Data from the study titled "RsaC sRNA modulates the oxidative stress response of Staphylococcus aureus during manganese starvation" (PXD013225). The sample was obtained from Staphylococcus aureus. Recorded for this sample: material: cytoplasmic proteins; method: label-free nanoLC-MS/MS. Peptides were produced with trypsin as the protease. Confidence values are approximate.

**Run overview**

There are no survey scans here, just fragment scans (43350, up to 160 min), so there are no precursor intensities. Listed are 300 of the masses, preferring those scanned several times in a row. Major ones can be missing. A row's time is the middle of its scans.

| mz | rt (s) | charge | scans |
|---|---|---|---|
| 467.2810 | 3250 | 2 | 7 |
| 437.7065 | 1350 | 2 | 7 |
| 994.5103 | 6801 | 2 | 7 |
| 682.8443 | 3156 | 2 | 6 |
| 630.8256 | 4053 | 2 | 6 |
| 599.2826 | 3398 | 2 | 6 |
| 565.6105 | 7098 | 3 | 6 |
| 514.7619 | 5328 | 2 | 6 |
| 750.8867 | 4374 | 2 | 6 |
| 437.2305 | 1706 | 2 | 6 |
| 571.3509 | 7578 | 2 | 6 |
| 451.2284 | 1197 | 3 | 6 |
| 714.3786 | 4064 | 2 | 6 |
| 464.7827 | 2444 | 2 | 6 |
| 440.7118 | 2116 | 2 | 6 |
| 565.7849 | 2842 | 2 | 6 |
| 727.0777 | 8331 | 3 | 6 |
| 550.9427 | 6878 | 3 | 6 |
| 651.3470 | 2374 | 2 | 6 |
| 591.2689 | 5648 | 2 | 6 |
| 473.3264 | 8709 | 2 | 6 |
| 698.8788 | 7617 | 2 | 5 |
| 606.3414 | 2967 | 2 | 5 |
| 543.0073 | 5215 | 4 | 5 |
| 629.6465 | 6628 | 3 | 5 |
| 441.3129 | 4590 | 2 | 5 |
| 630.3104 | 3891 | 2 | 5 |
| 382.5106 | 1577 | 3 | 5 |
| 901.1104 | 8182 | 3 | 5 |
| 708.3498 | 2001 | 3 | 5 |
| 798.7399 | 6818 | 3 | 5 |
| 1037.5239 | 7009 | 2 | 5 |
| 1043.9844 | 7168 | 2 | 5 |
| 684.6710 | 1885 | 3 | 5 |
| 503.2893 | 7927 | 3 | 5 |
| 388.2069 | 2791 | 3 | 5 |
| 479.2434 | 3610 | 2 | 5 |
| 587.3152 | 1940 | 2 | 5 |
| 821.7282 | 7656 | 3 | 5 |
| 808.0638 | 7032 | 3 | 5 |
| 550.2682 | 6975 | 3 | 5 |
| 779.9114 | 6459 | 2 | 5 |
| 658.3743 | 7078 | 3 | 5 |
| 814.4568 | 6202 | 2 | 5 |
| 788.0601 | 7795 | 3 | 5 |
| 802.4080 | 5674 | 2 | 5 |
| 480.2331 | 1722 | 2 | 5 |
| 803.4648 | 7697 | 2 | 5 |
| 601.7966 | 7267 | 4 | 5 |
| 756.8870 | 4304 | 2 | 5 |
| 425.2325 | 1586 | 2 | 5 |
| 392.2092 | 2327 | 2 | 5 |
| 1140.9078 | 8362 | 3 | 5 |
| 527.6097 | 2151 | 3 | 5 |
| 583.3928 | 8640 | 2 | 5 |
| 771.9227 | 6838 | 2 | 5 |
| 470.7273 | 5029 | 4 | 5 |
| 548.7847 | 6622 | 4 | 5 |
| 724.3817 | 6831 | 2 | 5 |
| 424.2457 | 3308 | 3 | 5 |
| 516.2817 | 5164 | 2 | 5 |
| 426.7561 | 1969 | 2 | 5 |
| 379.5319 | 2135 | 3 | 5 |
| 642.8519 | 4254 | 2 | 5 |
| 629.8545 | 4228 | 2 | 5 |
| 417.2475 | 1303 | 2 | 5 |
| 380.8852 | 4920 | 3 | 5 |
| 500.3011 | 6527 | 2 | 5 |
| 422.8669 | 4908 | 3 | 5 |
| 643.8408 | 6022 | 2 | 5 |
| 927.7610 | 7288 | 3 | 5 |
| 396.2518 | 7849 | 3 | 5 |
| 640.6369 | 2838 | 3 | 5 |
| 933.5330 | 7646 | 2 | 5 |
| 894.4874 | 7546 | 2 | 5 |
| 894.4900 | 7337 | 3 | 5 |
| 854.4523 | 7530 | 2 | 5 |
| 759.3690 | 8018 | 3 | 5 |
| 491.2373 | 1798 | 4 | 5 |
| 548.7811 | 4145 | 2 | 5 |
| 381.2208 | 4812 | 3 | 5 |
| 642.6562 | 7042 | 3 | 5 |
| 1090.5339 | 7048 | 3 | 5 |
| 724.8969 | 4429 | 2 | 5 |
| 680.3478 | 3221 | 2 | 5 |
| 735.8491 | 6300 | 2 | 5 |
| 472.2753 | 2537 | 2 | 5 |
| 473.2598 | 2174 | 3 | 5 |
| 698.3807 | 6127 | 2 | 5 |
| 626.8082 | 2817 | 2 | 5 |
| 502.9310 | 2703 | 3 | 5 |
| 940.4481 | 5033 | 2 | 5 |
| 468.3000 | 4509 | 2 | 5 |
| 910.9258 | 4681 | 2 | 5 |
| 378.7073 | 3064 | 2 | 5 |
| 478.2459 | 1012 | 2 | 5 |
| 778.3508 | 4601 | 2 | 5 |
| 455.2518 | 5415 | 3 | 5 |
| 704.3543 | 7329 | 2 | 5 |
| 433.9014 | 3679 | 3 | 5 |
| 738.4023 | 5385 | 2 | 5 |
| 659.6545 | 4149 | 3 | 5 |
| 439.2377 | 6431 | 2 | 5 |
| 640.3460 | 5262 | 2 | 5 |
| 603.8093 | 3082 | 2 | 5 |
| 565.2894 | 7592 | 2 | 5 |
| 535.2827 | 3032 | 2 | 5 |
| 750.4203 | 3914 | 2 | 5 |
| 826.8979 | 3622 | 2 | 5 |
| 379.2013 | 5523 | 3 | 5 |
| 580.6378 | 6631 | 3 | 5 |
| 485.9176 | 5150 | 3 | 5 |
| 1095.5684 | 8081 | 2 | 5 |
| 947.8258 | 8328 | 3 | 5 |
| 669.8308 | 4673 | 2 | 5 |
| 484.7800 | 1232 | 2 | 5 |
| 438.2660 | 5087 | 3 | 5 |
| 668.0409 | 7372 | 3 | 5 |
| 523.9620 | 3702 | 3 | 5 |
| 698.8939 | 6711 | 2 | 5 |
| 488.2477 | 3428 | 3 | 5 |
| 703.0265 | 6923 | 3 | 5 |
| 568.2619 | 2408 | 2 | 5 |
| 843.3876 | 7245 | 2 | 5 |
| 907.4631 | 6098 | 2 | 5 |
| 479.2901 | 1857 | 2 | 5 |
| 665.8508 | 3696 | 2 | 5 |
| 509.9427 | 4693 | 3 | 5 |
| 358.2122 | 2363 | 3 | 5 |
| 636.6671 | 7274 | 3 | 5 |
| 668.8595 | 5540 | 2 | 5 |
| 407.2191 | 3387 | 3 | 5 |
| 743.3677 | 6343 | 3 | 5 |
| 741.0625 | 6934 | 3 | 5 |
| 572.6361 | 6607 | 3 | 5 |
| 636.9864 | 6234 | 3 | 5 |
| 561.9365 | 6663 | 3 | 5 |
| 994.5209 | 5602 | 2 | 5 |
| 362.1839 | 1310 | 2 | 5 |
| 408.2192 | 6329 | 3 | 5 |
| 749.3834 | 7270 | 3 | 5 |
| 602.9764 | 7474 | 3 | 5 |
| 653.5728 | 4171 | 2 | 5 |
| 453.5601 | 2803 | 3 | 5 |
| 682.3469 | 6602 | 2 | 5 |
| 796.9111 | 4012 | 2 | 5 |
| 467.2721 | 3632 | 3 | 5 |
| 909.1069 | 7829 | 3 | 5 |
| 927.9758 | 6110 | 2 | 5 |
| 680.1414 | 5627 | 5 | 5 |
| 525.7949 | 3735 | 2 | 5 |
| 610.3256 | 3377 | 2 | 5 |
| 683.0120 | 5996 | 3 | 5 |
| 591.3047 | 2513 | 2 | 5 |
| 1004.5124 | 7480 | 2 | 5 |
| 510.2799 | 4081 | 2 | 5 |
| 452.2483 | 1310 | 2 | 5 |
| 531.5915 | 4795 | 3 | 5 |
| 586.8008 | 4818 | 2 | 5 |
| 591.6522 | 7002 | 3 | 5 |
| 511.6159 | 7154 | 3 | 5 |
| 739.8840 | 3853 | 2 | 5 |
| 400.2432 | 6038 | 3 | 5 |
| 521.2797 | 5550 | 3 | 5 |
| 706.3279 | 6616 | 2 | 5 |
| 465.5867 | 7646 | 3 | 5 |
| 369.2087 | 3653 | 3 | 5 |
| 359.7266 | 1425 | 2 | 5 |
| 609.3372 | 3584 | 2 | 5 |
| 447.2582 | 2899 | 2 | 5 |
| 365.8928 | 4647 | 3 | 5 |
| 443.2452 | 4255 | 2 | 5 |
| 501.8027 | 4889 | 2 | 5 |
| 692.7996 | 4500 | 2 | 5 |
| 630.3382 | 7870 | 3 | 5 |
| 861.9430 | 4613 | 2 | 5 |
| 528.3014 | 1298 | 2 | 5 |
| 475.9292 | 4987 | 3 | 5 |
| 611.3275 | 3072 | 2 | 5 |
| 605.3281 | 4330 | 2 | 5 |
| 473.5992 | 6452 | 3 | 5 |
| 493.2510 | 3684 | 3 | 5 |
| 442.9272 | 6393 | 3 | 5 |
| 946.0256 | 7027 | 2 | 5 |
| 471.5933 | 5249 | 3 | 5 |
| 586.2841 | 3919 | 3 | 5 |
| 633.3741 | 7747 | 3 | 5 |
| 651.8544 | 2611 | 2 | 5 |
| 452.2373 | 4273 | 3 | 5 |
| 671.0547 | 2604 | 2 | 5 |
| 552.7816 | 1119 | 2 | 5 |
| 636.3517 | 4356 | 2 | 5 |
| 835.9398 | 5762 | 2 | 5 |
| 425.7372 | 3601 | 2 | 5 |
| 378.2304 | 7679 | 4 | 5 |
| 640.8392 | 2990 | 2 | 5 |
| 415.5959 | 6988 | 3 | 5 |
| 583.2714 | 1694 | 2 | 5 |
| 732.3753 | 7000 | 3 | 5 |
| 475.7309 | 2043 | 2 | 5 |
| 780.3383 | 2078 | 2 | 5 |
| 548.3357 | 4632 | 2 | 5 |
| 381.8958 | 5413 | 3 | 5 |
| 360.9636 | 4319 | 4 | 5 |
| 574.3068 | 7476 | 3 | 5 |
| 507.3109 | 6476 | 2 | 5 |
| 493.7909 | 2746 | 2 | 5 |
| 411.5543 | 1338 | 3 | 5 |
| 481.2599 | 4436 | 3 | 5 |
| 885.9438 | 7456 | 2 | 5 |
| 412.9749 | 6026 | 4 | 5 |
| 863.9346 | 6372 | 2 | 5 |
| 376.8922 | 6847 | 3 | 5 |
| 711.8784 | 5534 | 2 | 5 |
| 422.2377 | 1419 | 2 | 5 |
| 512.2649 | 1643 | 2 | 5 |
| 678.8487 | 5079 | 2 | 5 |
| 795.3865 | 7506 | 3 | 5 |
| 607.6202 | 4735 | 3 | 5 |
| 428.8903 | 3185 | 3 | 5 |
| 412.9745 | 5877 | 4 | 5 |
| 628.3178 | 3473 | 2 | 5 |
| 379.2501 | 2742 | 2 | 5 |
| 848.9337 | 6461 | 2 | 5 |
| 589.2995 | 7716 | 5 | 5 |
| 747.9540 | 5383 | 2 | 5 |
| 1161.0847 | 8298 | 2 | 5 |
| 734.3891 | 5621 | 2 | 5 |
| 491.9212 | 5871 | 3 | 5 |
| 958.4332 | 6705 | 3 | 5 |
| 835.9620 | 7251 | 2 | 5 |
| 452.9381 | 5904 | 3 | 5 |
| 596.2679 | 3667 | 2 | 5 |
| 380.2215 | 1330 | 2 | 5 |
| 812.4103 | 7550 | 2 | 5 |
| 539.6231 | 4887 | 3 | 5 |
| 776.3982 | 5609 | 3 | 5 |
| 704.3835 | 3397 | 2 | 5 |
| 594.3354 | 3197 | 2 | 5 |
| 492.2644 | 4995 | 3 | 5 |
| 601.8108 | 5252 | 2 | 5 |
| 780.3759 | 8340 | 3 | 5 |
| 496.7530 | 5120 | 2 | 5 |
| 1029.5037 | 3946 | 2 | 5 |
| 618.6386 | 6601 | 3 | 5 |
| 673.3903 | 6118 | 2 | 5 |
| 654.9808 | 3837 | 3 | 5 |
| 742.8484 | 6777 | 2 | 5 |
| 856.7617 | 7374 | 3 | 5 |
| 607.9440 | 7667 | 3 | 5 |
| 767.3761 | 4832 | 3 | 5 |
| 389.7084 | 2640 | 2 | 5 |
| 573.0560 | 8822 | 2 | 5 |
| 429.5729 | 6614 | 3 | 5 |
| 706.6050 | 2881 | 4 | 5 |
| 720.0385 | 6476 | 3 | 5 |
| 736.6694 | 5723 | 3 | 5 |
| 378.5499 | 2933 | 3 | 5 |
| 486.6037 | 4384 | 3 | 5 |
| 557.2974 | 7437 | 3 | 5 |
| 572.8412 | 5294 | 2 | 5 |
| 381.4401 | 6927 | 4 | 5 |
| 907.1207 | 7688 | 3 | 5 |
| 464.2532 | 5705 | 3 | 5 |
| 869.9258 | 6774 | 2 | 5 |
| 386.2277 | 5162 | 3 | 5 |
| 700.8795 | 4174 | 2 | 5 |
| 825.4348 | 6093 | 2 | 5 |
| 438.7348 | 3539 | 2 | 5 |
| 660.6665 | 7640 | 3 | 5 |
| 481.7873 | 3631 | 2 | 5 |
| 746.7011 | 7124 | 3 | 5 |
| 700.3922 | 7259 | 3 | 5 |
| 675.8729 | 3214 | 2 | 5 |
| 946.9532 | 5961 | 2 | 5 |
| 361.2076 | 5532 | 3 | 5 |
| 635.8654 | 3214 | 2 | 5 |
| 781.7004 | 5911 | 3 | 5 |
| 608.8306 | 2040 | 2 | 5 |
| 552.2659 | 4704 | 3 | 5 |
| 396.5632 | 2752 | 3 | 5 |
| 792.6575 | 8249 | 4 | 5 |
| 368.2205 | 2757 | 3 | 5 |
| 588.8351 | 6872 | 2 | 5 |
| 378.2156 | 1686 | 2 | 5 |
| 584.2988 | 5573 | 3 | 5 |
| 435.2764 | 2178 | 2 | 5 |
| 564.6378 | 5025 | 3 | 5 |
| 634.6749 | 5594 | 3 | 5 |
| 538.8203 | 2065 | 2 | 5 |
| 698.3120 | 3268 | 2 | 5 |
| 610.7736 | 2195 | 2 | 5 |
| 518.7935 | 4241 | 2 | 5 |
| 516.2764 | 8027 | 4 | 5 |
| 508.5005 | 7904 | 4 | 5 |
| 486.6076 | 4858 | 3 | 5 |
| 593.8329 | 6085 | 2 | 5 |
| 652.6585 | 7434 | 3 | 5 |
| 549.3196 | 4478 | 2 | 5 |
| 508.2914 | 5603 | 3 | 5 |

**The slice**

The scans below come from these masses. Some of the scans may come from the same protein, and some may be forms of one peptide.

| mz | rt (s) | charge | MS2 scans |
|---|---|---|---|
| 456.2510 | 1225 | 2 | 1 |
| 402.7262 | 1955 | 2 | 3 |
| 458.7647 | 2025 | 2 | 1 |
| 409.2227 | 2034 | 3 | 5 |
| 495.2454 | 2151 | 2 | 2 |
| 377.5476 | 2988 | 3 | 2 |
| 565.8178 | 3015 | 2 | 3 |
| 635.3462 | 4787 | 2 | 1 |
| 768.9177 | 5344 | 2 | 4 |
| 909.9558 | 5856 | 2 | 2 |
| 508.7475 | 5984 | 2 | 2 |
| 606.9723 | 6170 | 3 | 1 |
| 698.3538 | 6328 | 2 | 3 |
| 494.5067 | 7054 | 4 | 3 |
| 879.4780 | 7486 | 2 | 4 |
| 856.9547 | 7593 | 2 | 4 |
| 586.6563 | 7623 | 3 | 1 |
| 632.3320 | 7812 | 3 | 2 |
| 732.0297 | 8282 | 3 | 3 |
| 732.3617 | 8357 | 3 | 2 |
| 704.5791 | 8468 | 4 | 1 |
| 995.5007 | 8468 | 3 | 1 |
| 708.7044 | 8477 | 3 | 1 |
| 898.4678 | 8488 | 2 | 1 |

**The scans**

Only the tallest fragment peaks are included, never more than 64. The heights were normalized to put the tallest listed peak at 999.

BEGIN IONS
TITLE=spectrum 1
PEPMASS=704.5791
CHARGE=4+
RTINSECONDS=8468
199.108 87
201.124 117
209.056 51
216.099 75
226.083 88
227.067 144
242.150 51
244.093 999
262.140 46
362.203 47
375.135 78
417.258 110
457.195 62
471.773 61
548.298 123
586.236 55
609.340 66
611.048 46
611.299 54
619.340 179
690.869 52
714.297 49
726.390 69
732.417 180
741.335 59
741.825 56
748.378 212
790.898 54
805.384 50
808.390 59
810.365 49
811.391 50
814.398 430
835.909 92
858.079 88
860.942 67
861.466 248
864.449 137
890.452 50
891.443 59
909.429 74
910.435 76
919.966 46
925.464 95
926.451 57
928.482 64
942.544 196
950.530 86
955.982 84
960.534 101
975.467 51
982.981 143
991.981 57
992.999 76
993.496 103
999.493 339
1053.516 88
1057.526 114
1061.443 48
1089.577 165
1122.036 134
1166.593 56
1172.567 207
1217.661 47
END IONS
What it could be: {"DQMPTEEEQFEAYKEVLEAMGGKR": 0.99}
Source protein: Phosphoenolpyruvate-protein phosphotransferase (ptsI, P51183)
Matched peaks:
417.258 → y4+
548.298 → y5+
619.340 → y6+
748.378 → y7+
861.466 → y8+
960.534 → y9+
1089.577 → y10+
1217.661 → y11+
609.340 → y11++
690.869 → y12++
726.390 → y13++
864.449 → y15++
928.482 → y16++
992.999 → y17++
1057.526 → y18++
1122.036 → y19++
1172.567 → y20++
814.398 → y21+++
611.048 → y21++++
858.079 → y22+++
244.093 → b2+
375.135 → b3+
919.966 → y16-NH3++
226.083 → b2-H2O+
227.067 → b2-NH3+
216.099 → a2+
199.108 → internal PT
457.195 → internal PTEE
586.236 → internal PTEEE
714.297 → internal PTEEEQ
611.299 → y21++++ isotope
993.496 → y17++ isotope

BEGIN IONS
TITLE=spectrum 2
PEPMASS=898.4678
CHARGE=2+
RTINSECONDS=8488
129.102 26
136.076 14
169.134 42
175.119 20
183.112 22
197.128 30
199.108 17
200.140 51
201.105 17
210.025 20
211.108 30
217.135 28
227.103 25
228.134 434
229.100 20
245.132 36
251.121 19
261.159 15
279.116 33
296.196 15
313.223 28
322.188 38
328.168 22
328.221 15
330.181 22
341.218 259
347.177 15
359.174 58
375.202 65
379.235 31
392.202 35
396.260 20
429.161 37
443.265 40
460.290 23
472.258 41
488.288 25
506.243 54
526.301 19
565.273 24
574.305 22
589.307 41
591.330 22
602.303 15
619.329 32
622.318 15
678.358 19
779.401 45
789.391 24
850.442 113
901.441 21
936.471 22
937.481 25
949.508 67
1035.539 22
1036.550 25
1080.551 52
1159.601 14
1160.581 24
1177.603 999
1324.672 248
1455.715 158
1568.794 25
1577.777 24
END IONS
What it could be: {"LNIMFPMVATINEFR": 0.99}
Source protein: Phosphoenolpyruvate-protein phosphotransferase (ptsI, P51183)
Matched peaks:
175.119 → y1+
322.188 → y2+
565.273 → y4+
678.358 → y5+
779.401 → y6+
850.442 → y7+
949.508 → y8+
1080.551 → y9+
1177.603 → y10+
589.307 → y10++
1324.672 → y11+
1455.715 → y12+
1568.794 → y13+
228.134 → b2+
341.218 → b3+
472.258 → b4+
619.329 → b5+
1159.601 → y10-H2O+
1160.581 → y10-NH3+
211.108 → b2-NH3+
602.303 → b5-NH3+
200.140 → a2+
313.223 → a3+
591.330 → a5+
201.105 → internal PM-CO
217.135 → internal IM-CO
229.100 → internal PM
245.132 → internal IM
251.121 → internal MF-CO
279.116 → internal MF
328.168 → internal PMV
359.174 → internal NIM
392.202 → internal IMF
506.243 → internal NIMF

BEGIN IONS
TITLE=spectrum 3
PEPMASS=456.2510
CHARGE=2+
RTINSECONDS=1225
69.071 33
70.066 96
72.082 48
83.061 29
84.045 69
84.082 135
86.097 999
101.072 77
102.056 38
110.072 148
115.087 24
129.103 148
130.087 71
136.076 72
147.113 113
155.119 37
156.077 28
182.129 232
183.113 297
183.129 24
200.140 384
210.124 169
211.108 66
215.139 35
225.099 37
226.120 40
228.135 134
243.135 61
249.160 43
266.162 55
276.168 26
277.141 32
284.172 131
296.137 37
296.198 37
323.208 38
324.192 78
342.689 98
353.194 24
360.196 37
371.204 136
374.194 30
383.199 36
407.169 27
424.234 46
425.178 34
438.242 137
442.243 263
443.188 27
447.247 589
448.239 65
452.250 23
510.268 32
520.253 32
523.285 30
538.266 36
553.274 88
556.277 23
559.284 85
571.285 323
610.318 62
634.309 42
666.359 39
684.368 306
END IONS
What it could be: {"QVIEASHK": 0.99}
Source protein: Phosphoenolpyruvate-protein phosphotransferase (ptsI, P51183)
Matched peaks:
147.113 → y1+
284.172 → y2+
371.204 → y3+
442.243 → y4+
571.285 → y5+
684.368 → y6+
342.689 → y6++
228.135 → b2+
383.199 → b7++
129.103 → y1-H2O+
130.087 → y1-NH3+
266.162 → y2-H2O+
353.194 → y3-H2O+
424.234 → y4-H2O+
553.274 → y5-H2O+
277.141 → y5-H2O++
666.359 → y6-H2O+
210.124 → b2-H2O+
211.108 → b2-NH3+
323.208 → b3-H2O+
324.192 → b3-NH3+
452.250 → b4-H2O+
523.285 → b5-H2O+
610.318 → b6-H2O+
374.194 → b7-H2O++
101.072 → a1+
200.140 → a2+
447.247 → precursor-H2O++
215.139 → internal IE-CO
225.099 → internal SH
243.135 → internal IE
296.137 → internal ASH
425.178 → internal EASH
72.082 → imm V
84.045 → imm E-H2O
84.082 → imm K-NH3
86.097 → imm L/I
102.056 → imm E
110.072 → imm H

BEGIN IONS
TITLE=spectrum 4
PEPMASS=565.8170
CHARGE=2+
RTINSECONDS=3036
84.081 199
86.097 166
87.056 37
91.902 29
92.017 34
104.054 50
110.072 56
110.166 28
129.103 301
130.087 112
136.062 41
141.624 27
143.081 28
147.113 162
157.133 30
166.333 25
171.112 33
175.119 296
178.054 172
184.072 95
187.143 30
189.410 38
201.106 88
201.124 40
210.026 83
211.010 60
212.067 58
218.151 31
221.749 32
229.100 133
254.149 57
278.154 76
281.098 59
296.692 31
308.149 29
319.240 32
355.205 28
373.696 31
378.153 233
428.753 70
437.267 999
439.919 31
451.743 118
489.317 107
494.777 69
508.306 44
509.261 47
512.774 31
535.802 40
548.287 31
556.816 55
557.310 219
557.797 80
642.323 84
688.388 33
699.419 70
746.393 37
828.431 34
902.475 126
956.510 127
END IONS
What it could be: {"AADIRDVSKR": 0.90}
Source protein: Phosphoenolpyruvate-protein phosphotransferase (ptsI, P51183)
Matched peaks:
175.119 → y1+
489.317 → y4+
437.267 → y7++
494.777 → y8++
143.081 → b2+
642.323 → b6+
828.431 → b8+
956.510 → b9+
428.753 → y7-NH3++
556.816 → precursor-H2O++
557.310 → precursor-NH3++
84.081 → imm K-NH3
86.097 → imm L/I

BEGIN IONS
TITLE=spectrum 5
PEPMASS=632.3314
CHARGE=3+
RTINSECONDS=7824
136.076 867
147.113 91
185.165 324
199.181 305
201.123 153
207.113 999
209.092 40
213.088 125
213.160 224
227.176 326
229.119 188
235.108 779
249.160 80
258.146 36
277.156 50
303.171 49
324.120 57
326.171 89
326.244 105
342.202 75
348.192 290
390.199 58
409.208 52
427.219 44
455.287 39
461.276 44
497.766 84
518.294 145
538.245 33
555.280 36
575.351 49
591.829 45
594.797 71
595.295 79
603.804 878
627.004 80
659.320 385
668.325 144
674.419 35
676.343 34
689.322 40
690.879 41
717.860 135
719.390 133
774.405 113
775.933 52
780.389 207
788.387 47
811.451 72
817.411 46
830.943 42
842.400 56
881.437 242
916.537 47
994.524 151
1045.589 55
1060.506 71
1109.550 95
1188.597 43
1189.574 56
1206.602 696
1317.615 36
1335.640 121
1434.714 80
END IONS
What it could be: {"AYLLVEPDLTFDKNEK": 0.99}
Source protein: Phosphoenolpyruvate-protein phosphotransferase (ptsI, P51183)
Matched peaks:
147.113 → y1+
390.199 → y3+
518.294 → y4+
780.389 → y6+
881.437 → y7+
994.524 → y8+
497.766 → y8++
1109.550 → y9+
555.280 → y9++
1206.602 → y10+
603.804 → y10++
1335.640 → y11+
668.325 → y11++
1434.714 → y12+
717.860 → y12++
774.405 → y13++
830.943 → y14++
235.108 → b2+
348.192 → b3+
461.276 → b4+
258.146 → y2-H2O+
1188.597 → y10-H2O+
1189.574 → y10-NH3+
594.797 → y10-H2O++
595.295 → y10-NH3++
659.320 → y11-H2O++
207.113 → a2+
185.165 → internal LV-CO
199.181 → internal LL-CO
201.123 → internal VE-CO
213.088 → internal PD
213.160 → internal LV
227.176 → internal LL
229.119 → internal VE
249.160 → internal YL-CO
277.156 → internal YL
326.171 → internal VEP
326.244 → internal LLV
342.202 → internal LVE
427.219 → internal PDLT
455.287 → internal LLVE
136.076 → imm Y

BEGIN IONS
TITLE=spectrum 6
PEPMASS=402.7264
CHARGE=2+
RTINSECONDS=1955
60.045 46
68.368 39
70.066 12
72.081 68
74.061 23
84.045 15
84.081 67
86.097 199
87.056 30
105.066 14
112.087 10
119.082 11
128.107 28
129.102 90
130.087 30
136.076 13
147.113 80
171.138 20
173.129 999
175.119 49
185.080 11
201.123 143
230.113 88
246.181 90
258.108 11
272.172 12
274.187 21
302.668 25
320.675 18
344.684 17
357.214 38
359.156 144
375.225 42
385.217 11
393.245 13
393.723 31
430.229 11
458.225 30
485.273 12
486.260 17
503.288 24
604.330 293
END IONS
What it could be: {"SITQEVK": 0.99}
Source protein: Phosphoenolpyruvate-protein phosphotransferase (ptsI, P51183)
Matched peaks:
147.113 → y1+
246.181 → y2+
375.225 → y3+
503.288 → y4+
604.330 → y5+
302.668 → y5++
201.123 → b2+
430.229 → b4+
129.102 → y1-H2O+
130.087 → y1-NH3+
357.214 → y3-H2O+
485.273 → y4-H2O+
486.260 → y4-NH3+
60.045 → a1+
173.129 → a2+
393.723 → precursor-H2O++
230.113 → internal TQ
258.108 → internal QE
359.156 → internal TQE
458.225 → internal TQEV
72.081 → imm V
74.061 → imm T
84.045 → imm E-H2O
84.081 → imm K-NH3
86.097 → imm L/I

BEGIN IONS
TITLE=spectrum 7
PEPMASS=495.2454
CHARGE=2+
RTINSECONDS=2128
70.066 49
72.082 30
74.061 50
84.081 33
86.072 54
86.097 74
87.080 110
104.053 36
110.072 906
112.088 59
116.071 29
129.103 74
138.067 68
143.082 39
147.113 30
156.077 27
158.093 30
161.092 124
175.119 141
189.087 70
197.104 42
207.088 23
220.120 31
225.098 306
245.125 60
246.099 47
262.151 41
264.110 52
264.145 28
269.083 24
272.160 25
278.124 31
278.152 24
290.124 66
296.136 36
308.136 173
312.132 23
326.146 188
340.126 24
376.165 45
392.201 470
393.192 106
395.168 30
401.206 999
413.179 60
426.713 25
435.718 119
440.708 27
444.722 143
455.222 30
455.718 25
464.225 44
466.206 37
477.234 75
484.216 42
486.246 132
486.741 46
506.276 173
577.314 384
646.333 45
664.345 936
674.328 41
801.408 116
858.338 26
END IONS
What it could be: {"TSHSAIMSR": 0.99}
Source protein: Phosphoenolpyruvate-protein phosphotransferase (ptsI, P51183)
Matched peaks:
175.119 → y1+
262.151 → y2+
393.192 → y3+
506.276 → y4+
577.314 → y5+
664.345 → y6+
801.408 → y7+
401.206 → y7++
444.722 → y8++
189.087 → b2+
326.146 → b3+
413.179 → b4+
484.216 → b5+
158.093 → y1-NH3+
245.125 → y2-NH3+
376.165 → y3-NH3+
646.333 → y6-H2O+
392.201 → y7-H2O++
435.718 → y8-H2O++
308.136 → b3-H2O+
395.168 → b4-H2O+
466.206 → b5-H2O+
74.061 → a1+
161.092 → a2+
486.246 → precursor-H2O++
197.104 → internal SH-CO
207.088 → internal SH-H2O
225.098 → internal SH
272.160 → internal SAI
278.124 → internal HSA-H2O
296.136 → internal HSA
312.132 → internal SHS
86.097 → imm L/I
104.053 → imm M
110.072 → imm H
112.088 → imm R-NH3

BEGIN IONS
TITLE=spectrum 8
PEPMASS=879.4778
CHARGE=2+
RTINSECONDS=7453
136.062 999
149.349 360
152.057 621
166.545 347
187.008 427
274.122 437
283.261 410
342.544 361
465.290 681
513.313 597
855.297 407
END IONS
What it could be: {"LC(+57.02)LAQQDIFRPQLR": 0.60}
Source protein: Phosphoenolpyruvate-protein phosphotransferase (ptsI, P51183), if the peptide is right
Matched peaks:
513.313 → y4+
465.290 → y7++
274.122 → b2+

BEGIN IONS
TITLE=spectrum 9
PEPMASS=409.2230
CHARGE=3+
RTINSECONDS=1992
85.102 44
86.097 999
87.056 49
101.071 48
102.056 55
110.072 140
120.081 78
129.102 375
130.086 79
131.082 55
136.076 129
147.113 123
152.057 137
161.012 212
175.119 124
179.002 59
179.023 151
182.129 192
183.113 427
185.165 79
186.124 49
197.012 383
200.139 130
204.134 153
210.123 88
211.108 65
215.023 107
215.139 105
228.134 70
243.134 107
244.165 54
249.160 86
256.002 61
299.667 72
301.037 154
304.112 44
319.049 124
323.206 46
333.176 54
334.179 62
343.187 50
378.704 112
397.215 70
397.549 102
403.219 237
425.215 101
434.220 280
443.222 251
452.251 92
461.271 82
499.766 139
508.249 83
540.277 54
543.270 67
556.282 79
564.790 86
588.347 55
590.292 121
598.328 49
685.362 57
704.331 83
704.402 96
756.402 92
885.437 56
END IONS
Compared with scan 3, the neutral mass is about 314.16 Da heavier. The peaks in common include that scan's b2+ and y1+. Shifted by that mass, divided by the ion's charge: scan 3's b7++ to 540.277 (b10++ here), y2+ to 598.328 (y5+ here), y3+ to 685.362 (y6+ here), y4+ to 756.402 (y7+ here), y5+ to 885.437 (y8+ here).
What it could be: {"QVIEASHKEGK": 0.99}
Source protein: Phosphoenolpyruvate-protein phosphotransferase (ptsI, P51183)
Matched peaks:
147.113 → y1+
204.134 → y2+
333.176 → y3+
461.271 → y4+
598.328 → y5+
299.667 → y5++
685.362 → y6+
343.187 → y6++
756.402 → y7+
378.704 → y7++
885.437 → y8+
443.222 → y8++
499.766 → y9++
228.134 → b2+
540.277 → b10++
129.102 → y1-H2O+
130.086 → y1-NH3+
186.124 → y2-H2O+
334.179 → y6-H2O++
434.220 → y8-H2O++
210.123 → b2-H2O+
211.108 → b2-NH3+
323.206 → b3-H2O+
452.251 → b4-H2O+
101.071 → a1+
200.139 → a2+
403.219 → precursor-H2O+++
215.139 → internal IE-CO
243.134 → internal IE
86.097 → imm L/I
102.056 → imm E
110.072 → imm H

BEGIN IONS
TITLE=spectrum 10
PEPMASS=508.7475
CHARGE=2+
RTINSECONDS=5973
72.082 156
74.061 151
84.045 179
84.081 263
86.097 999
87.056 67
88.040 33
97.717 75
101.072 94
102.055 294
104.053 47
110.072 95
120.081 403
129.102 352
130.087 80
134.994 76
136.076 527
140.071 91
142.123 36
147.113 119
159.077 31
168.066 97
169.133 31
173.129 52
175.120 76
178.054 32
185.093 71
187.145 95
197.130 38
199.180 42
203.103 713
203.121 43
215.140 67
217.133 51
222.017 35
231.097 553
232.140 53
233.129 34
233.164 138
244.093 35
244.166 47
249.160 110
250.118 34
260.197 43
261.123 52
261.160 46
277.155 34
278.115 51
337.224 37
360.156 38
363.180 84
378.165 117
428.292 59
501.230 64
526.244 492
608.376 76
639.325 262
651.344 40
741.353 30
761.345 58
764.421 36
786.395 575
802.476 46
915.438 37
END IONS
What it could be: {"TEFLYMGR": 0.99}
Source protein: Phosphoenolpyruvate-protein phosphotransferase (ptsI, P51183)
Matched peaks:
175.120 → y1+
232.140 → y2+
363.180 → y3+
526.244 → y4+
639.325 → y5+
786.395 → y6+
915.438 → y7+
231.097 → b2+
378.165 → b3+
360.156 → b3-H2O+
74.061 → a1+
203.103 → a2+
233.164 → internal FL-CO
249.160 → internal LY-CO
261.160 → internal FL
277.155 → internal LY
84.045 → imm E-H2O
86.097 → imm L/I
102.055 → imm E
104.053 → imm M
120.081 → imm F
136.076 → imm Y

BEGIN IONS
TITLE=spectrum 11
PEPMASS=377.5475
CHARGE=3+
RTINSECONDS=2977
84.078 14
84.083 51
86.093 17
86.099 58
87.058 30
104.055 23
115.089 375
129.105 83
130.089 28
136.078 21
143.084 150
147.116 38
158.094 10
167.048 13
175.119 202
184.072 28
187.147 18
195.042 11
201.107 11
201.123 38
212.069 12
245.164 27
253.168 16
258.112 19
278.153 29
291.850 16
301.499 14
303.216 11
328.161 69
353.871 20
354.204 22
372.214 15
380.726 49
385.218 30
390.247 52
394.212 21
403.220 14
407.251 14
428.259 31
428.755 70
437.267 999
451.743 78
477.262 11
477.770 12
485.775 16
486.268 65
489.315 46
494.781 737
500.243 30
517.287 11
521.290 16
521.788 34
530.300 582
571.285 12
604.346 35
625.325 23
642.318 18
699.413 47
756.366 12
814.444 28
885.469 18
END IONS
Same neutral mass as scan 4, at another charge. The peaks in common include that scan's b2+, b6+, y1+, y4+, y7++ and y8++.
What it could be: {"AADIRDVSKR": 0.99}
Source protein: Phosphoenolpyruvate-protein phosphotransferase (ptsI, P51183)
Matched peaks:
175.119 → y1+
303.216 → y2+
390.247 → y3+
489.315 → y4+
245.164 → y4++
604.346 → y5+
380.726 → y6++
437.267 → y7++
291.850 → y7+++
494.781 → y8++
530.300 → y9++
353.871 → y9+++
143.084 → b2+
258.112 → b3+
642.318 → b6+
158.094 → y1-NH3+
372.214 → y6-NH3++
428.259 → y7-H2O++
428.755 → y7-NH3++
485.775 → y8-H2O++
486.268 → y8-NH3++
521.290 → y9-H2O++
521.788 → y9-NH3++
385.218 → internal DIR
354.204 → y9+++ isotope

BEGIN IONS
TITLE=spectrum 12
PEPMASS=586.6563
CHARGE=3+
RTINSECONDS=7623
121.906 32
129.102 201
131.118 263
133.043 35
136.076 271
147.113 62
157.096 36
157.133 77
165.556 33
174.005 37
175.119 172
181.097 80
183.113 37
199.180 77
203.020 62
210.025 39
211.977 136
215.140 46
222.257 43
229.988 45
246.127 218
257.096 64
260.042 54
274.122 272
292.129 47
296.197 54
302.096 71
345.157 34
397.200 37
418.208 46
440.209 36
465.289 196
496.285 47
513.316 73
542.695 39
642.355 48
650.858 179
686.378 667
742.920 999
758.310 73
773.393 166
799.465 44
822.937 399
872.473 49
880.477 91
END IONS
What it could be: {"LC(+57.02)LAQQDIFRPQLR": 0.99}
Source protein: Phosphoenolpyruvate-protein phosphotransferase (ptsI, P51183)
Matched peaks:
175.119 → y1+
513.316 → y4+
465.289 → y7++
650.858 → y10++
686.378 → y11++
742.920 → y12++
822.937 → y13++
274.122 → b2+
496.285 → y4-NH3+
799.465 → y6-NH3+
246.127 → a2+
345.157 → internal C(+57.02)LA
133.043 → imm C(cam)

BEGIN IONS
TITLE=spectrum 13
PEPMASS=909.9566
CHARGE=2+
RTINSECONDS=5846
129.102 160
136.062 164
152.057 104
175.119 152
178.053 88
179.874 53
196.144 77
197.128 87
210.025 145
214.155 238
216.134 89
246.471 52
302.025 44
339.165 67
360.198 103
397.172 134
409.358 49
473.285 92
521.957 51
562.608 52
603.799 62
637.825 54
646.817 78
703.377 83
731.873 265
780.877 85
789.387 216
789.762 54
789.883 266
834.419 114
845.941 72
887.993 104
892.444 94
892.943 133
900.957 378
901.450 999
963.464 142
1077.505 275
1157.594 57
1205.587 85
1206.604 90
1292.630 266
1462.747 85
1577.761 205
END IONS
What it could be: {"QIN(+0.98)GLSKNEMTELANR": 0.90}
Source protein: Phosphoenolpyruvate-protein phosphotransferase (ptsI, P51183)
Matched peaks:
175.119 → y1+
360.198 → y3+
473.285 → y4+
703.377 → y6+
834.419 → y7+
963.464 → y8+
1077.505 → y9+
1205.587 → y10+
1292.630 → y11+
646.817 → y11++
1462.747 → y13+
731.873 → y13++
1577.761 → y14+
789.387 → y14++
845.941 → y15++
780.877 → y14-NH3++
339.165 → b3-H2O+
397.172 → b4-NH3+
214.155 → a2+
900.957 → precursor-H2O++
901.450 → precursor-NH3++
216.134 → internal SK
789.883 → y14++ isotope

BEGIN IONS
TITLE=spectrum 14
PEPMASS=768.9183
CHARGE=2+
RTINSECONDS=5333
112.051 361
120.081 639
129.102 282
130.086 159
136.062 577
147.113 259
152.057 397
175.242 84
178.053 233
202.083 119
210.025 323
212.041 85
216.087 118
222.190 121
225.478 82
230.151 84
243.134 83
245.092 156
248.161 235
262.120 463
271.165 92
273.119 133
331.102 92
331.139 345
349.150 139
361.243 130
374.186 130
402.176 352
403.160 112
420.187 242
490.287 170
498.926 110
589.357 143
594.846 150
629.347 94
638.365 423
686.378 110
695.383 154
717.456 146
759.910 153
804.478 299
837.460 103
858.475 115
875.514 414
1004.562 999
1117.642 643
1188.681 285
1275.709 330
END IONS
What it could be: {"FNSAIEASKVELTK": 0.99}
Source protein: Phosphoenolpyruvate-protein phosphotransferase (ptsI, P51183)
Matched peaks:
147.113 → y1+
248.161 → y2+
361.243 → y3+
490.287 → y4+
589.357 → y5+
717.456 → y6+
804.478 → y7+
875.514 → y8+
1004.562 → y9+
1117.642 → y10+
1188.681 → y11+
594.846 → y11++
1275.709 → y12+
638.365 → y12++
695.383 → y13++
262.120 → b2+
349.150 → b3+
420.187 → b4+
129.102 → y1-H2O+
130.086 → y1-NH3+
230.151 → y2-H2O+
629.347 → y12-H2O++
686.378 → y13-H2O++
245.092 → b2-NH3+
331.139 → b3-H2O+
402.176 → b4-H2O+
403.160 → b4-NH3+
759.910 → precursor-H2O++
202.083 → internal NS
243.134 → internal IE
273.119 → internal NSA
120.081 → imm F

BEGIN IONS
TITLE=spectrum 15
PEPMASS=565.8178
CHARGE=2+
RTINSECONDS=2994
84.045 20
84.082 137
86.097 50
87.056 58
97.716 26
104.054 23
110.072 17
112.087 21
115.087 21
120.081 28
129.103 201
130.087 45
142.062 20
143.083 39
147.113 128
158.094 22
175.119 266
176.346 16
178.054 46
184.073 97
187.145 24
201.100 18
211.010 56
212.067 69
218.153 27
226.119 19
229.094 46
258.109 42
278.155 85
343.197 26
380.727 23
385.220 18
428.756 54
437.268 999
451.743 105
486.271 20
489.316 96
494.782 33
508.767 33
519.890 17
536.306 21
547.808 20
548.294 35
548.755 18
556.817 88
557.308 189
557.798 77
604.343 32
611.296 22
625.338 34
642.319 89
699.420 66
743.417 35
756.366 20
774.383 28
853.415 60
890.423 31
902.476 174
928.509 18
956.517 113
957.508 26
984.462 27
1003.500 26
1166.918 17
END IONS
The same neutral mass as scan 11, in a different charge state and at about the same time. Recurring here: that scan's b3+, b6+, y1+, y4+, y5+, y6++, y7++ and y8++.
What it could be: {"AADIRDVSKR": 0.99}
Source protein: Phosphoenolpyruvate-protein phosphotransferase (ptsI, P51183)
Matched peaks:
175.119 → y1+
489.316 → y4+
604.343 → y5+
380.727 → y6++
437.268 → y7++
494.782 → y8++
143.083 → b2+
258.109 → b3+
642.319 → b6+
956.517 → b9+
158.094 → y1-NH3+
743.417 → y6-NH3+
428.756 → y7-NH3++
486.271 → y8-NH3++
115.087 → a2+
556.817 → precursor-H2O++
557.308 → precursor-NH3++
385.220 → internal DIR
84.082 → imm K-NH3
86.097 → imm L/I
112.087 → imm R-NH3

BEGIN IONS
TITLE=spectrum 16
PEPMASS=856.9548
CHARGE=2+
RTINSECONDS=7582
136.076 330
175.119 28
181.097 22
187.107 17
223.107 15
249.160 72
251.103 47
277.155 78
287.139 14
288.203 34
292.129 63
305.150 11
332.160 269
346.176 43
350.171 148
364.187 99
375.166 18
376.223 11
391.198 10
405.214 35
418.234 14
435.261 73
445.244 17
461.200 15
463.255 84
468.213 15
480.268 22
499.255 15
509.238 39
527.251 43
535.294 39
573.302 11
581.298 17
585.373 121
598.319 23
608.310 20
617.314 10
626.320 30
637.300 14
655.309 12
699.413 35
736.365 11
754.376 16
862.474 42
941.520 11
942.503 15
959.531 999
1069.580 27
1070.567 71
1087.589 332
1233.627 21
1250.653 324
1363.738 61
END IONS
What it could be: {"VSYLYQPYNPSILR": 0.99}
Source protein: Phosphoenolpyruvate-protein phosphotransferase (ptsI, P51183)
Matched peaks:
175.119 → y1+
288.203 → y2+
585.373 → y5+
699.413 → y6+
862.474 → y7+
959.531 → y8+
480.268 → y8++
1087.589 → y9+
1250.653 → y10+
1363.738 → y11+
187.107 → b2+
350.171 → b3+
463.255 → b4+
626.320 → b5+
754.376 → b6+
941.520 → y8-H2O+
942.503 → y8-NH3+
1069.580 → y9-H2O+
1070.567 → y9-NH3+
535.294 → y9-H2O++
1233.627 → y10-NH3+
617.314 → y10-NH3++
332.160 → b3-H2O+
445.244 → b4-H2O+
608.310 → b5-H2O+
736.365 → b6-H2O+
435.261 → a4+
223.107 → internal SY-CO
249.160 → internal YL-CO
251.103 → internal SY
277.155 → internal YL
292.129 → internal YQ
346.176 → internal SYL-H2O
364.187 → internal SYL
375.166 → internal PYN
405.214 → internal LYQ
527.251 → internal SYLY
136.076 → imm Y

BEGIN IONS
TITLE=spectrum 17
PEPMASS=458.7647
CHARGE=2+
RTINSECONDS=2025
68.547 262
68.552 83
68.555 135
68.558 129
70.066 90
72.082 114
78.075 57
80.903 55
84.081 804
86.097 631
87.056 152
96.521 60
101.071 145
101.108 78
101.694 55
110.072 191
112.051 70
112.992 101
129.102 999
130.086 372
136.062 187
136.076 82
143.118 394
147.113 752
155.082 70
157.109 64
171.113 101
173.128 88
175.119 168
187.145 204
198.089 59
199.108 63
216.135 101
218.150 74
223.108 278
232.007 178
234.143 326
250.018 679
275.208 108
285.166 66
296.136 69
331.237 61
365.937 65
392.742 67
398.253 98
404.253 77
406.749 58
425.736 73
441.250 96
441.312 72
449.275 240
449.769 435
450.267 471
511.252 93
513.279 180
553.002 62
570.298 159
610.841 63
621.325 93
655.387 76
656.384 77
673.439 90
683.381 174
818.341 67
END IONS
What it could be: {"RQIN(+0.98)GLSK": 0.99}
Source protein: Phosphoenolpyruvate-protein phosphotransferase (ptsI, P51183)
Matched peaks:
147.113 → y1+
234.143 → y2+
404.253 → y4+
285.166 → b2+
398.253 → b3+
513.279 → b4+
570.298 → b5+
683.381 → b6+
129.102 → y1-H2O+
130.086 → y1-NH3+
216.135 → y2-H2O+
655.387 → a6+
84.081 → imm K-NH3
86.097 → imm L/I
101.071 → imm Q
101.108 → imm K

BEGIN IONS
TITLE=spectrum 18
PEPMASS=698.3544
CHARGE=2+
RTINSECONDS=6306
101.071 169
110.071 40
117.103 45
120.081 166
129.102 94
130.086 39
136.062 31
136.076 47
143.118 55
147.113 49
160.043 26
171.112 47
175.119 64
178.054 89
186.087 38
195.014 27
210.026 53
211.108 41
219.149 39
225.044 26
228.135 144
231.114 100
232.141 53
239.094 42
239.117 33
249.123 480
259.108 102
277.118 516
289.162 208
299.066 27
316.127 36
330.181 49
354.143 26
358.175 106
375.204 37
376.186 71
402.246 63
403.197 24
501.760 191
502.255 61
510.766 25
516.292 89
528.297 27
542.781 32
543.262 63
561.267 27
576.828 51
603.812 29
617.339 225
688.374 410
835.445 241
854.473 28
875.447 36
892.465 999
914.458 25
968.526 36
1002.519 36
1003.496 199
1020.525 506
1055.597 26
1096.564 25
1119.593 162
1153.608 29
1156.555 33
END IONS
What it could be: {"EFVQGFATNIGGR": 0.99}
Source protein: Phosphoenolpyruvate-protein phosphotransferase (ptsI, P51183)
Matched peaks:
175.119 → y1+
232.141 → y2+
289.162 → y3+
402.246 → y4+
516.292 → y5+
617.339 → y6+
688.374 → y7+
835.445 → y8+
892.465 → y9+
1020.525 → y10+
510.766 → y10++
1119.593 → y11+
277.118 → b2+
376.186 → b3+
561.267 → b5+
1002.519 → y10-H2O+
1003.496 → y10-NH3+
501.760 → y10-H2O++
502.255 → y10-NH3++
259.108 → b2-H2O+
358.175 → b3-H2O+
543.262 → b5-H2O+
249.123 → a2+
143.118 → internal IG-CO
171.112 → internal IG
186.087 → internal QG
228.135 → internal VQ
375.204 → internal FVQ
101.071 → imm Q
120.081 → imm F

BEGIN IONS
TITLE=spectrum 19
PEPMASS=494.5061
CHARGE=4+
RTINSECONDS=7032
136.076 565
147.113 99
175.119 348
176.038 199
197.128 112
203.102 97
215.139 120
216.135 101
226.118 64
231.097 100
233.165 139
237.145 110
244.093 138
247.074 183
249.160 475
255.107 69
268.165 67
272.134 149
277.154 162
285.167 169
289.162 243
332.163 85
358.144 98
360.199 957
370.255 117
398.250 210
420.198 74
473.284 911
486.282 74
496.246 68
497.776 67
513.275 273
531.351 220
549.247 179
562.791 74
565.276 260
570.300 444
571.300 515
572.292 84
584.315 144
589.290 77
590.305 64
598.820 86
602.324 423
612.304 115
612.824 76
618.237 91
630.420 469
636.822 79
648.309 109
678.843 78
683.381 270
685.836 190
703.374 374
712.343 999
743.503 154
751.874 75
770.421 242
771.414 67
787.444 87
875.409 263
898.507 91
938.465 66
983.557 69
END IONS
Relative to scan 13, the neutral mass is about 156.10 Da heavier. The peaks in common include scan 13's y1+, y3+, y4+ and y6+.
What it could be: {"RQIN(+0.98)GLSKNEMTELANR": 0.99}
Source protein: Phosphoenolpyruvate-protein phosphotransferase (ptsI, P51183)
Matched peaks:
175.119 → y1+
289.162 → y2+
360.199 → y3+
473.284 → y4+
237.145 → y4++
602.324 → y5+
703.374 → y6+
285.167 → b2+
398.250 → b3+
513.275 → b4+
570.300 → b5+
683.381 → b6+
770.421 → b7+
898.507 → b8+
571.300 → b10++
636.822 → b11++
751.874 → b13++
272.134 → y2-NH3+
584.315 → y5-H2O+
496.246 → b4-NH3+
497.776 → b9-H2O++
562.791 → b10-NH3++
678.843 → b12-NH3++
370.255 → a3+
203.102 → internal TE-CO
216.135 → internal SK
231.097 → internal TE
244.093 → internal NE

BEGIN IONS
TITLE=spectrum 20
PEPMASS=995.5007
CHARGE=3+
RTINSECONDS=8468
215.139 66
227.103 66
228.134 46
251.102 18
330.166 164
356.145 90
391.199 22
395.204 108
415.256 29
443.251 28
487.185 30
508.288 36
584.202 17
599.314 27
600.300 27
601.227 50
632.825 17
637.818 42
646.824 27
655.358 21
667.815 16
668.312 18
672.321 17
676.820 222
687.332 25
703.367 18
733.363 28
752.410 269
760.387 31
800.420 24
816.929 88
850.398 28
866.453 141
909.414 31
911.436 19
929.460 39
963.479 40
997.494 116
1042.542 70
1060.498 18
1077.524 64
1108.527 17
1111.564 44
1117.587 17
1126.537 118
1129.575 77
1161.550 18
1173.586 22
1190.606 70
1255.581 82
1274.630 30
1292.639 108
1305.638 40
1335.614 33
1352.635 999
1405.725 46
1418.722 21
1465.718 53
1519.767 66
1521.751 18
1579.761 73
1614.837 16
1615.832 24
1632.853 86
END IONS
What it could be: {"TLDIGGDKELSYLNLPEEMNPFLGYR": 0.99}
Source protein: Phosphoenolpyruvate-protein phosphotransferase (ptsI, P51183)
Matched peaks:
395.204 → y3+
508.288 → y4+
655.358 → y5+
752.410 → y6+
866.453 → y7+
997.494 → y8+
1126.537 → y9+
1255.581 → y10+
1352.635 → y11+
676.820 → y11++
1465.718 → y12+
733.363 → y12++
1579.761 → y13+
215.139 → b2+
330.166 → b3+
443.251 → b4+
672.321 → b7+
800.420 → b8+
929.460 → b9+
1042.542 → b10+
1129.575 → b11+
1292.639 → b12+
646.824 → b12++
1405.725 → b13+
703.367 → b13++
1519.767 → b14+
760.387 → b14++
1632.853 → b15+
816.929 → b15++
1108.527 → y9-H2O+
1335.614 → y11-NH3+
667.815 → y11-H2O++
668.312 → y11-NH3++
1111.564 → b11-H2O+
1274.630 → b12-H2O+
637.818 → b12-H2O++
1614.837 → b15-H2O+
1615.832 → b15-NH3+
415.256 → a4+
227.103 → internal PE
228.134 → internal LN
251.102 → internal SY
356.145 → internal PEE
391.199 → internal YLN
487.185 → internal PEEM
601.227 → internal PEEMN

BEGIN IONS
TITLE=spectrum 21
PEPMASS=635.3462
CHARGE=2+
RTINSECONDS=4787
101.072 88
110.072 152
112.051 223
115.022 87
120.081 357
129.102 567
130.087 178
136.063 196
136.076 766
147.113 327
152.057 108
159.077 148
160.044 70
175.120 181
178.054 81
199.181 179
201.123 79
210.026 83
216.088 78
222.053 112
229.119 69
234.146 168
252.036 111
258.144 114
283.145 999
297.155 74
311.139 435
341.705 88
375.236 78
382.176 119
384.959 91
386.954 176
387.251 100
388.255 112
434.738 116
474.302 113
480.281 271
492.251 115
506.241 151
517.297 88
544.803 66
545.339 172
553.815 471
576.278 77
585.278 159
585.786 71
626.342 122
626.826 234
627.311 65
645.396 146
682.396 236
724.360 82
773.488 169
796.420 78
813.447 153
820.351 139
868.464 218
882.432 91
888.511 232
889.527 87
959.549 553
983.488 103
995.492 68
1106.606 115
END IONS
What it could be: {"YFADKKELQK": 0.99}
Source protein: Phosphoenolpyruvate-protein phosphotransferase (ptsI, P51183)
Matched peaks:
147.113 → y1+
388.255 → y3+
517.297 → y4+
645.396 → y5+
773.488 → y6+
387.251 → y6++
888.511 → y7+
959.549 → y8+
480.281 → y8++
1106.606 → y9+
553.815 → y9++
311.139 → b2+
382.176 → b3+
882.432 → b7+
129.102 → y1-H2O+
130.087 → y1-NH3+
258.144 → y2-NH3+
544.803 → y9-H2O++
283.145 → a2+
626.342 → precursor-H2O++
626.826 → precursor-NH3++
101.072 → imm Q
120.081 → imm F
136.076 → imm Y

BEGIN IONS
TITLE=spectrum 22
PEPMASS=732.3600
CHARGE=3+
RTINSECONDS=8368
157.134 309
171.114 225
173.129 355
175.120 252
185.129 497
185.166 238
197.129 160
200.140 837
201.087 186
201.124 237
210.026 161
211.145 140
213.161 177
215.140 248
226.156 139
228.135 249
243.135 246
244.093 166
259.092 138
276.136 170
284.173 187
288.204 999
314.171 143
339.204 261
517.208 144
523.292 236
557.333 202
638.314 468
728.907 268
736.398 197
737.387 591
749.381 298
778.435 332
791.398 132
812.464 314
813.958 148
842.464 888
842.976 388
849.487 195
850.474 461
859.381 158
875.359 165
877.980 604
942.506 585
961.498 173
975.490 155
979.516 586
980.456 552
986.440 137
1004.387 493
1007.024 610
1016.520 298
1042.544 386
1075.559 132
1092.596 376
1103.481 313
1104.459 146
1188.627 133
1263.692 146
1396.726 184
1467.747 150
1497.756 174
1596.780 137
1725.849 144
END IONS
What it could be: {"AVDC(+57.02)ATQEEVIELVN(+0.98)NYVK": 0.95}
Source protein: Phosphoenolpyruvate-protein phosphotransferase (ptsI, P51183)
Matched peaks:
523.292 → y4+
638.314 → y5+
737.387 → y6+
850.474 → y7+
979.516 → y8+
1092.596 → y9+
171.114 → b2+
517.208 → b5+
875.359 → b8+
1004.387 → b9+
1103.481 → b10+
961.498 → y8-H2O+
1075.559 → y9-NH3+

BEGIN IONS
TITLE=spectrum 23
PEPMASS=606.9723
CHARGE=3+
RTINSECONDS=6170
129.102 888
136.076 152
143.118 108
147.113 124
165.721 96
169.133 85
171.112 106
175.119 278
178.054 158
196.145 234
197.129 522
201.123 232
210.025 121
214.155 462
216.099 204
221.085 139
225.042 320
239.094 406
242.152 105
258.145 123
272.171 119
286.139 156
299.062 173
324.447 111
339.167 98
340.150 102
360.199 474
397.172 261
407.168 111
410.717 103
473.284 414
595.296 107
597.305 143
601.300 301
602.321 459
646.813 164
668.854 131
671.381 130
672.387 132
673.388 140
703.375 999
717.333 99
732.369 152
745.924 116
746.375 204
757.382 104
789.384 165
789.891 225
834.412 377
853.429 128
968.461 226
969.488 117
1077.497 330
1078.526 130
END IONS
The same neutral mass as scan 13, in a different charge state, but 5 min later. Shared peaks include scan 13's y1+, y3+, y4+, y6+, y7+, y9+, y11++ and y14++.
What it could be: {"QIN(+0.98)GLSKNEMTELANR": 0.90}
Source protein: Phosphoenolpyruvate-protein phosphotransferase (ptsI, P51183)
Matched peaks:
175.119 → y1+
360.199 → y3+
473.284 → y4+
602.321 → y5+
703.375 → y6+
834.412 → y7+
1077.497 → y9+
646.813 → y11++
789.384 → y14++
242.152 → b2+
339.167 → b3-H2O+
340.150 → b3-NH3+
397.172 → b4-NH3+
968.461 → b9-NH3+
214.155 → a2+
601.300 → precursor-NH3+++
143.118 → internal GL-CO
171.112 → internal GL
201.123 → internal LS
258.145 → internal GLS
286.139 → internal IN(+0.98)G
789.891 → y14++ isotope

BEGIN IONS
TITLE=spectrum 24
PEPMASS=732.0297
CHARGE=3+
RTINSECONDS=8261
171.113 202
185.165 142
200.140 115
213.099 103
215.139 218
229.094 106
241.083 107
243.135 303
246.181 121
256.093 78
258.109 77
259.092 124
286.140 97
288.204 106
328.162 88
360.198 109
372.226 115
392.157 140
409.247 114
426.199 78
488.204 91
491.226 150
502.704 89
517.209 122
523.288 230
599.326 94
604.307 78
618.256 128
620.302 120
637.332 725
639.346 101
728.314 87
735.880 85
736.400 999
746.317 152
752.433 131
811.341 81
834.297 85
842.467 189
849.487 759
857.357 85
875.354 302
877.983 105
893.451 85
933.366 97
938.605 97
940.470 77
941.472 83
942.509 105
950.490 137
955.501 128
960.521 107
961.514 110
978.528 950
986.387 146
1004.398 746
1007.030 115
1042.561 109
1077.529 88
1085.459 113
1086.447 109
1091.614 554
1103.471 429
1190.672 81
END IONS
Relative to scan 22, this peptide measures about 0.99 Da lighter. Shared peaks include scan 22's b2+, b5+, b8+, b9+, b10+ and y4+. Moved by the same mass: that scan's y5+ to 637.332, y6+ to 736.400, y7+ to 849.487, y8+ to 978.528, y9+ to 1091.614.
What it could be: {"AVDC(+57.02)ATQEEVIELVNNYVK": 0.99}
Source protein: Phosphoenolpyruvate-protein phosphotransferase (ptsI, P51183)
Matched peaks:
246.181 → y2+
409.247 → y3+
523.288 → y4+
637.332 → y5+
736.400 → y6+
849.487 → y7+
978.528 → y8+
1091.614 → y9+
1190.672 → y10+
171.113 → b2+
286.140 → b3+
517.209 → b5+
618.256 → b6+
746.317 → b7+
875.354 → b8+
1004.398 → b9+
1103.471 → b10+
620.302 → y5-NH3+
960.521 → y8-H2O+
857.357 → b8-H2O+
986.387 → b9-H2O+
1085.459 → b10-H2O+
1086.447 → b10-NH3+
215.139 → internal IE-CO
229.094 → internal NN
241.083 → internal EE-H2O
243.135 → internal IE
258.109 → internal QE
259.092 → internal EE
328.162 → internal VNN
392.157 → internal NNY
491.226 → internal VNNY

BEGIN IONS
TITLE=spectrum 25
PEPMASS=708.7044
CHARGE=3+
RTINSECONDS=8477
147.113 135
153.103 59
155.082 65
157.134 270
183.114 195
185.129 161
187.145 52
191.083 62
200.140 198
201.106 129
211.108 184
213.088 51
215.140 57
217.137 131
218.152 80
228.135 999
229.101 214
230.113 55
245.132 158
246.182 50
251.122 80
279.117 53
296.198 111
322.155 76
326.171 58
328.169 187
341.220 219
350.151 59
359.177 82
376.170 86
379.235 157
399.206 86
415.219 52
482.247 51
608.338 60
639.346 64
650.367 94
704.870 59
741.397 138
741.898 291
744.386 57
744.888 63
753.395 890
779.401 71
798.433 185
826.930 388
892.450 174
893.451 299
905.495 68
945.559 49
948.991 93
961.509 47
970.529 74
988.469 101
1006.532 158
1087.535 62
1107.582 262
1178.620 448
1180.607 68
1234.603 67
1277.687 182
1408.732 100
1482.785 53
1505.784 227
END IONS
Relative to scan 2, the neutral mass is about 328.17 Da heavier. Recurring here: that scan's b2+ and b3+. Moved by the same mass: that scan's y2+ to 650.367 (y5+ here), y4+ to 893.451 (y7+ here), y5+ to 1006.532 (y8+ here), y6+ to 1107.582 (y9+ here), y7+ to 1178.620 (y10+ here).
What it could be: {"LNIMFPMVATINEFREAK": 0.99}
Source protein: Phosphoenolpyruvate-protein phosphotransferase (ptsI, P51183)
Matched peaks:
147.113 → y1+
218.152 → y2+
650.367 → y5+
779.401 → y6+
893.451 → y7+
1006.532 → y8+
1107.582 → y9+
1178.620 → y10+
1277.687 → y11+
639.346 → y11++
1408.732 → y12+
704.870 → y12++
1505.784 → y13+
753.395 → y13++
826.930 → y14++
892.450 → y15++
948.991 → y16++
228.135 → b2+
341.220 → b3+
744.386 → y13-H2O++
744.888 → y13-NH3++
211.108 → b2-NH3+
200.140 → a2+
187.145 → internal TI-CO
201.106 → internal PM-CO
215.140 → internal TI
217.137 → internal IM-CO
229.101 → internal PM
245.132 → internal IM
251.122 → internal MF-CO
279.117 → internal MF
328.169 → internal PMV
359.177 → internal NIM
376.170 → internal MFP
399.206 → internal PMVA

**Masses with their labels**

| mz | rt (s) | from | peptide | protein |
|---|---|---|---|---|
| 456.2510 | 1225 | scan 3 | QVIEASHK | ptsI |
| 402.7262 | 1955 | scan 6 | SITQEVK | ptsI |
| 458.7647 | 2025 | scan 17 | RQIN(+0.98)GLSK | ptsI |
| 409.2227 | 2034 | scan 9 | QVIEASHKEGK | ptsI |
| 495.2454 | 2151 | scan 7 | TSHSAIMSR | ptsI |
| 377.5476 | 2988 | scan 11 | AADIRDVSKR | ptsI |
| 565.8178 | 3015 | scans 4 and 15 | AADIRDVSKR | ptsI |
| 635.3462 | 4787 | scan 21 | YFADKKELQK | ptsI |
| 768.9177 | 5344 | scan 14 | FNSAIEASKVELTK | ptsI |
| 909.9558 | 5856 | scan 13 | QIN(+0.98)GLSKNEMTELANR | ptsI |
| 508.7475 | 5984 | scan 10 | TEFLYMGR | ptsI |
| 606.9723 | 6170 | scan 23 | QIN(+0.98)GLSKNEMTELANR | ptsI |
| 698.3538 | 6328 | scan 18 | EFVQGFATNIGGR | ptsI |
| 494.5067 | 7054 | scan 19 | RQIN(+0.98)GLSKNEMTELANR | ptsI |
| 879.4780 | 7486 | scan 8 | LC(+57.02)LAQQDIFRPQLR (uncertain) | ptsI, if the peptide is right |
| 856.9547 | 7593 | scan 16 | VSYLYQPYNPSILR | ptsI |
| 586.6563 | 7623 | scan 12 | LC(+57.02)LAQQDIFRPQLR | ptsI |
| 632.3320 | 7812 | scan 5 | AYLLVEPDLTFDKNEK | ptsI |
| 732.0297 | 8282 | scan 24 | AVDC(+57.02)ATQEEVIELVNNYVK | ptsI |
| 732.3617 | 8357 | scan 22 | AVDC(+57.02)ATQEEVIELVN(+0.98)NYVK | ptsI |
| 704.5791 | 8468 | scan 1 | DQMPTEEEQFEAYKEVLEAMGGKR | ptsI |
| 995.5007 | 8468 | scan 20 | TLDIGGDKELSYLNLPEEMNPFLGYR | ptsI |
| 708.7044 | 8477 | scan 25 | LNIMFPMVATINEFREAK | ptsI |
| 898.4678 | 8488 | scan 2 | LNIMFPMVATINEFR | ptsI |

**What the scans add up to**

- Scans 1, 2, 3, 4, 5, 6, 7, 9, 10, 11, 12, 13, 14, 15, 16, 17, 18, 19, 20, 21, 22, 23, 24 and 25: 20 peptides of Phosphoenolpyruvate-protein phosphotransferase (ptsI, P51183). These scans cover residues 19-34, 45-58, 129-138, 176-197, 209-215, 248-257, 299-330, 335-360, 364-377, 388-405, 472-485, 489-499 and 537-572 of its 572 residues. Scan 8 may belong here too.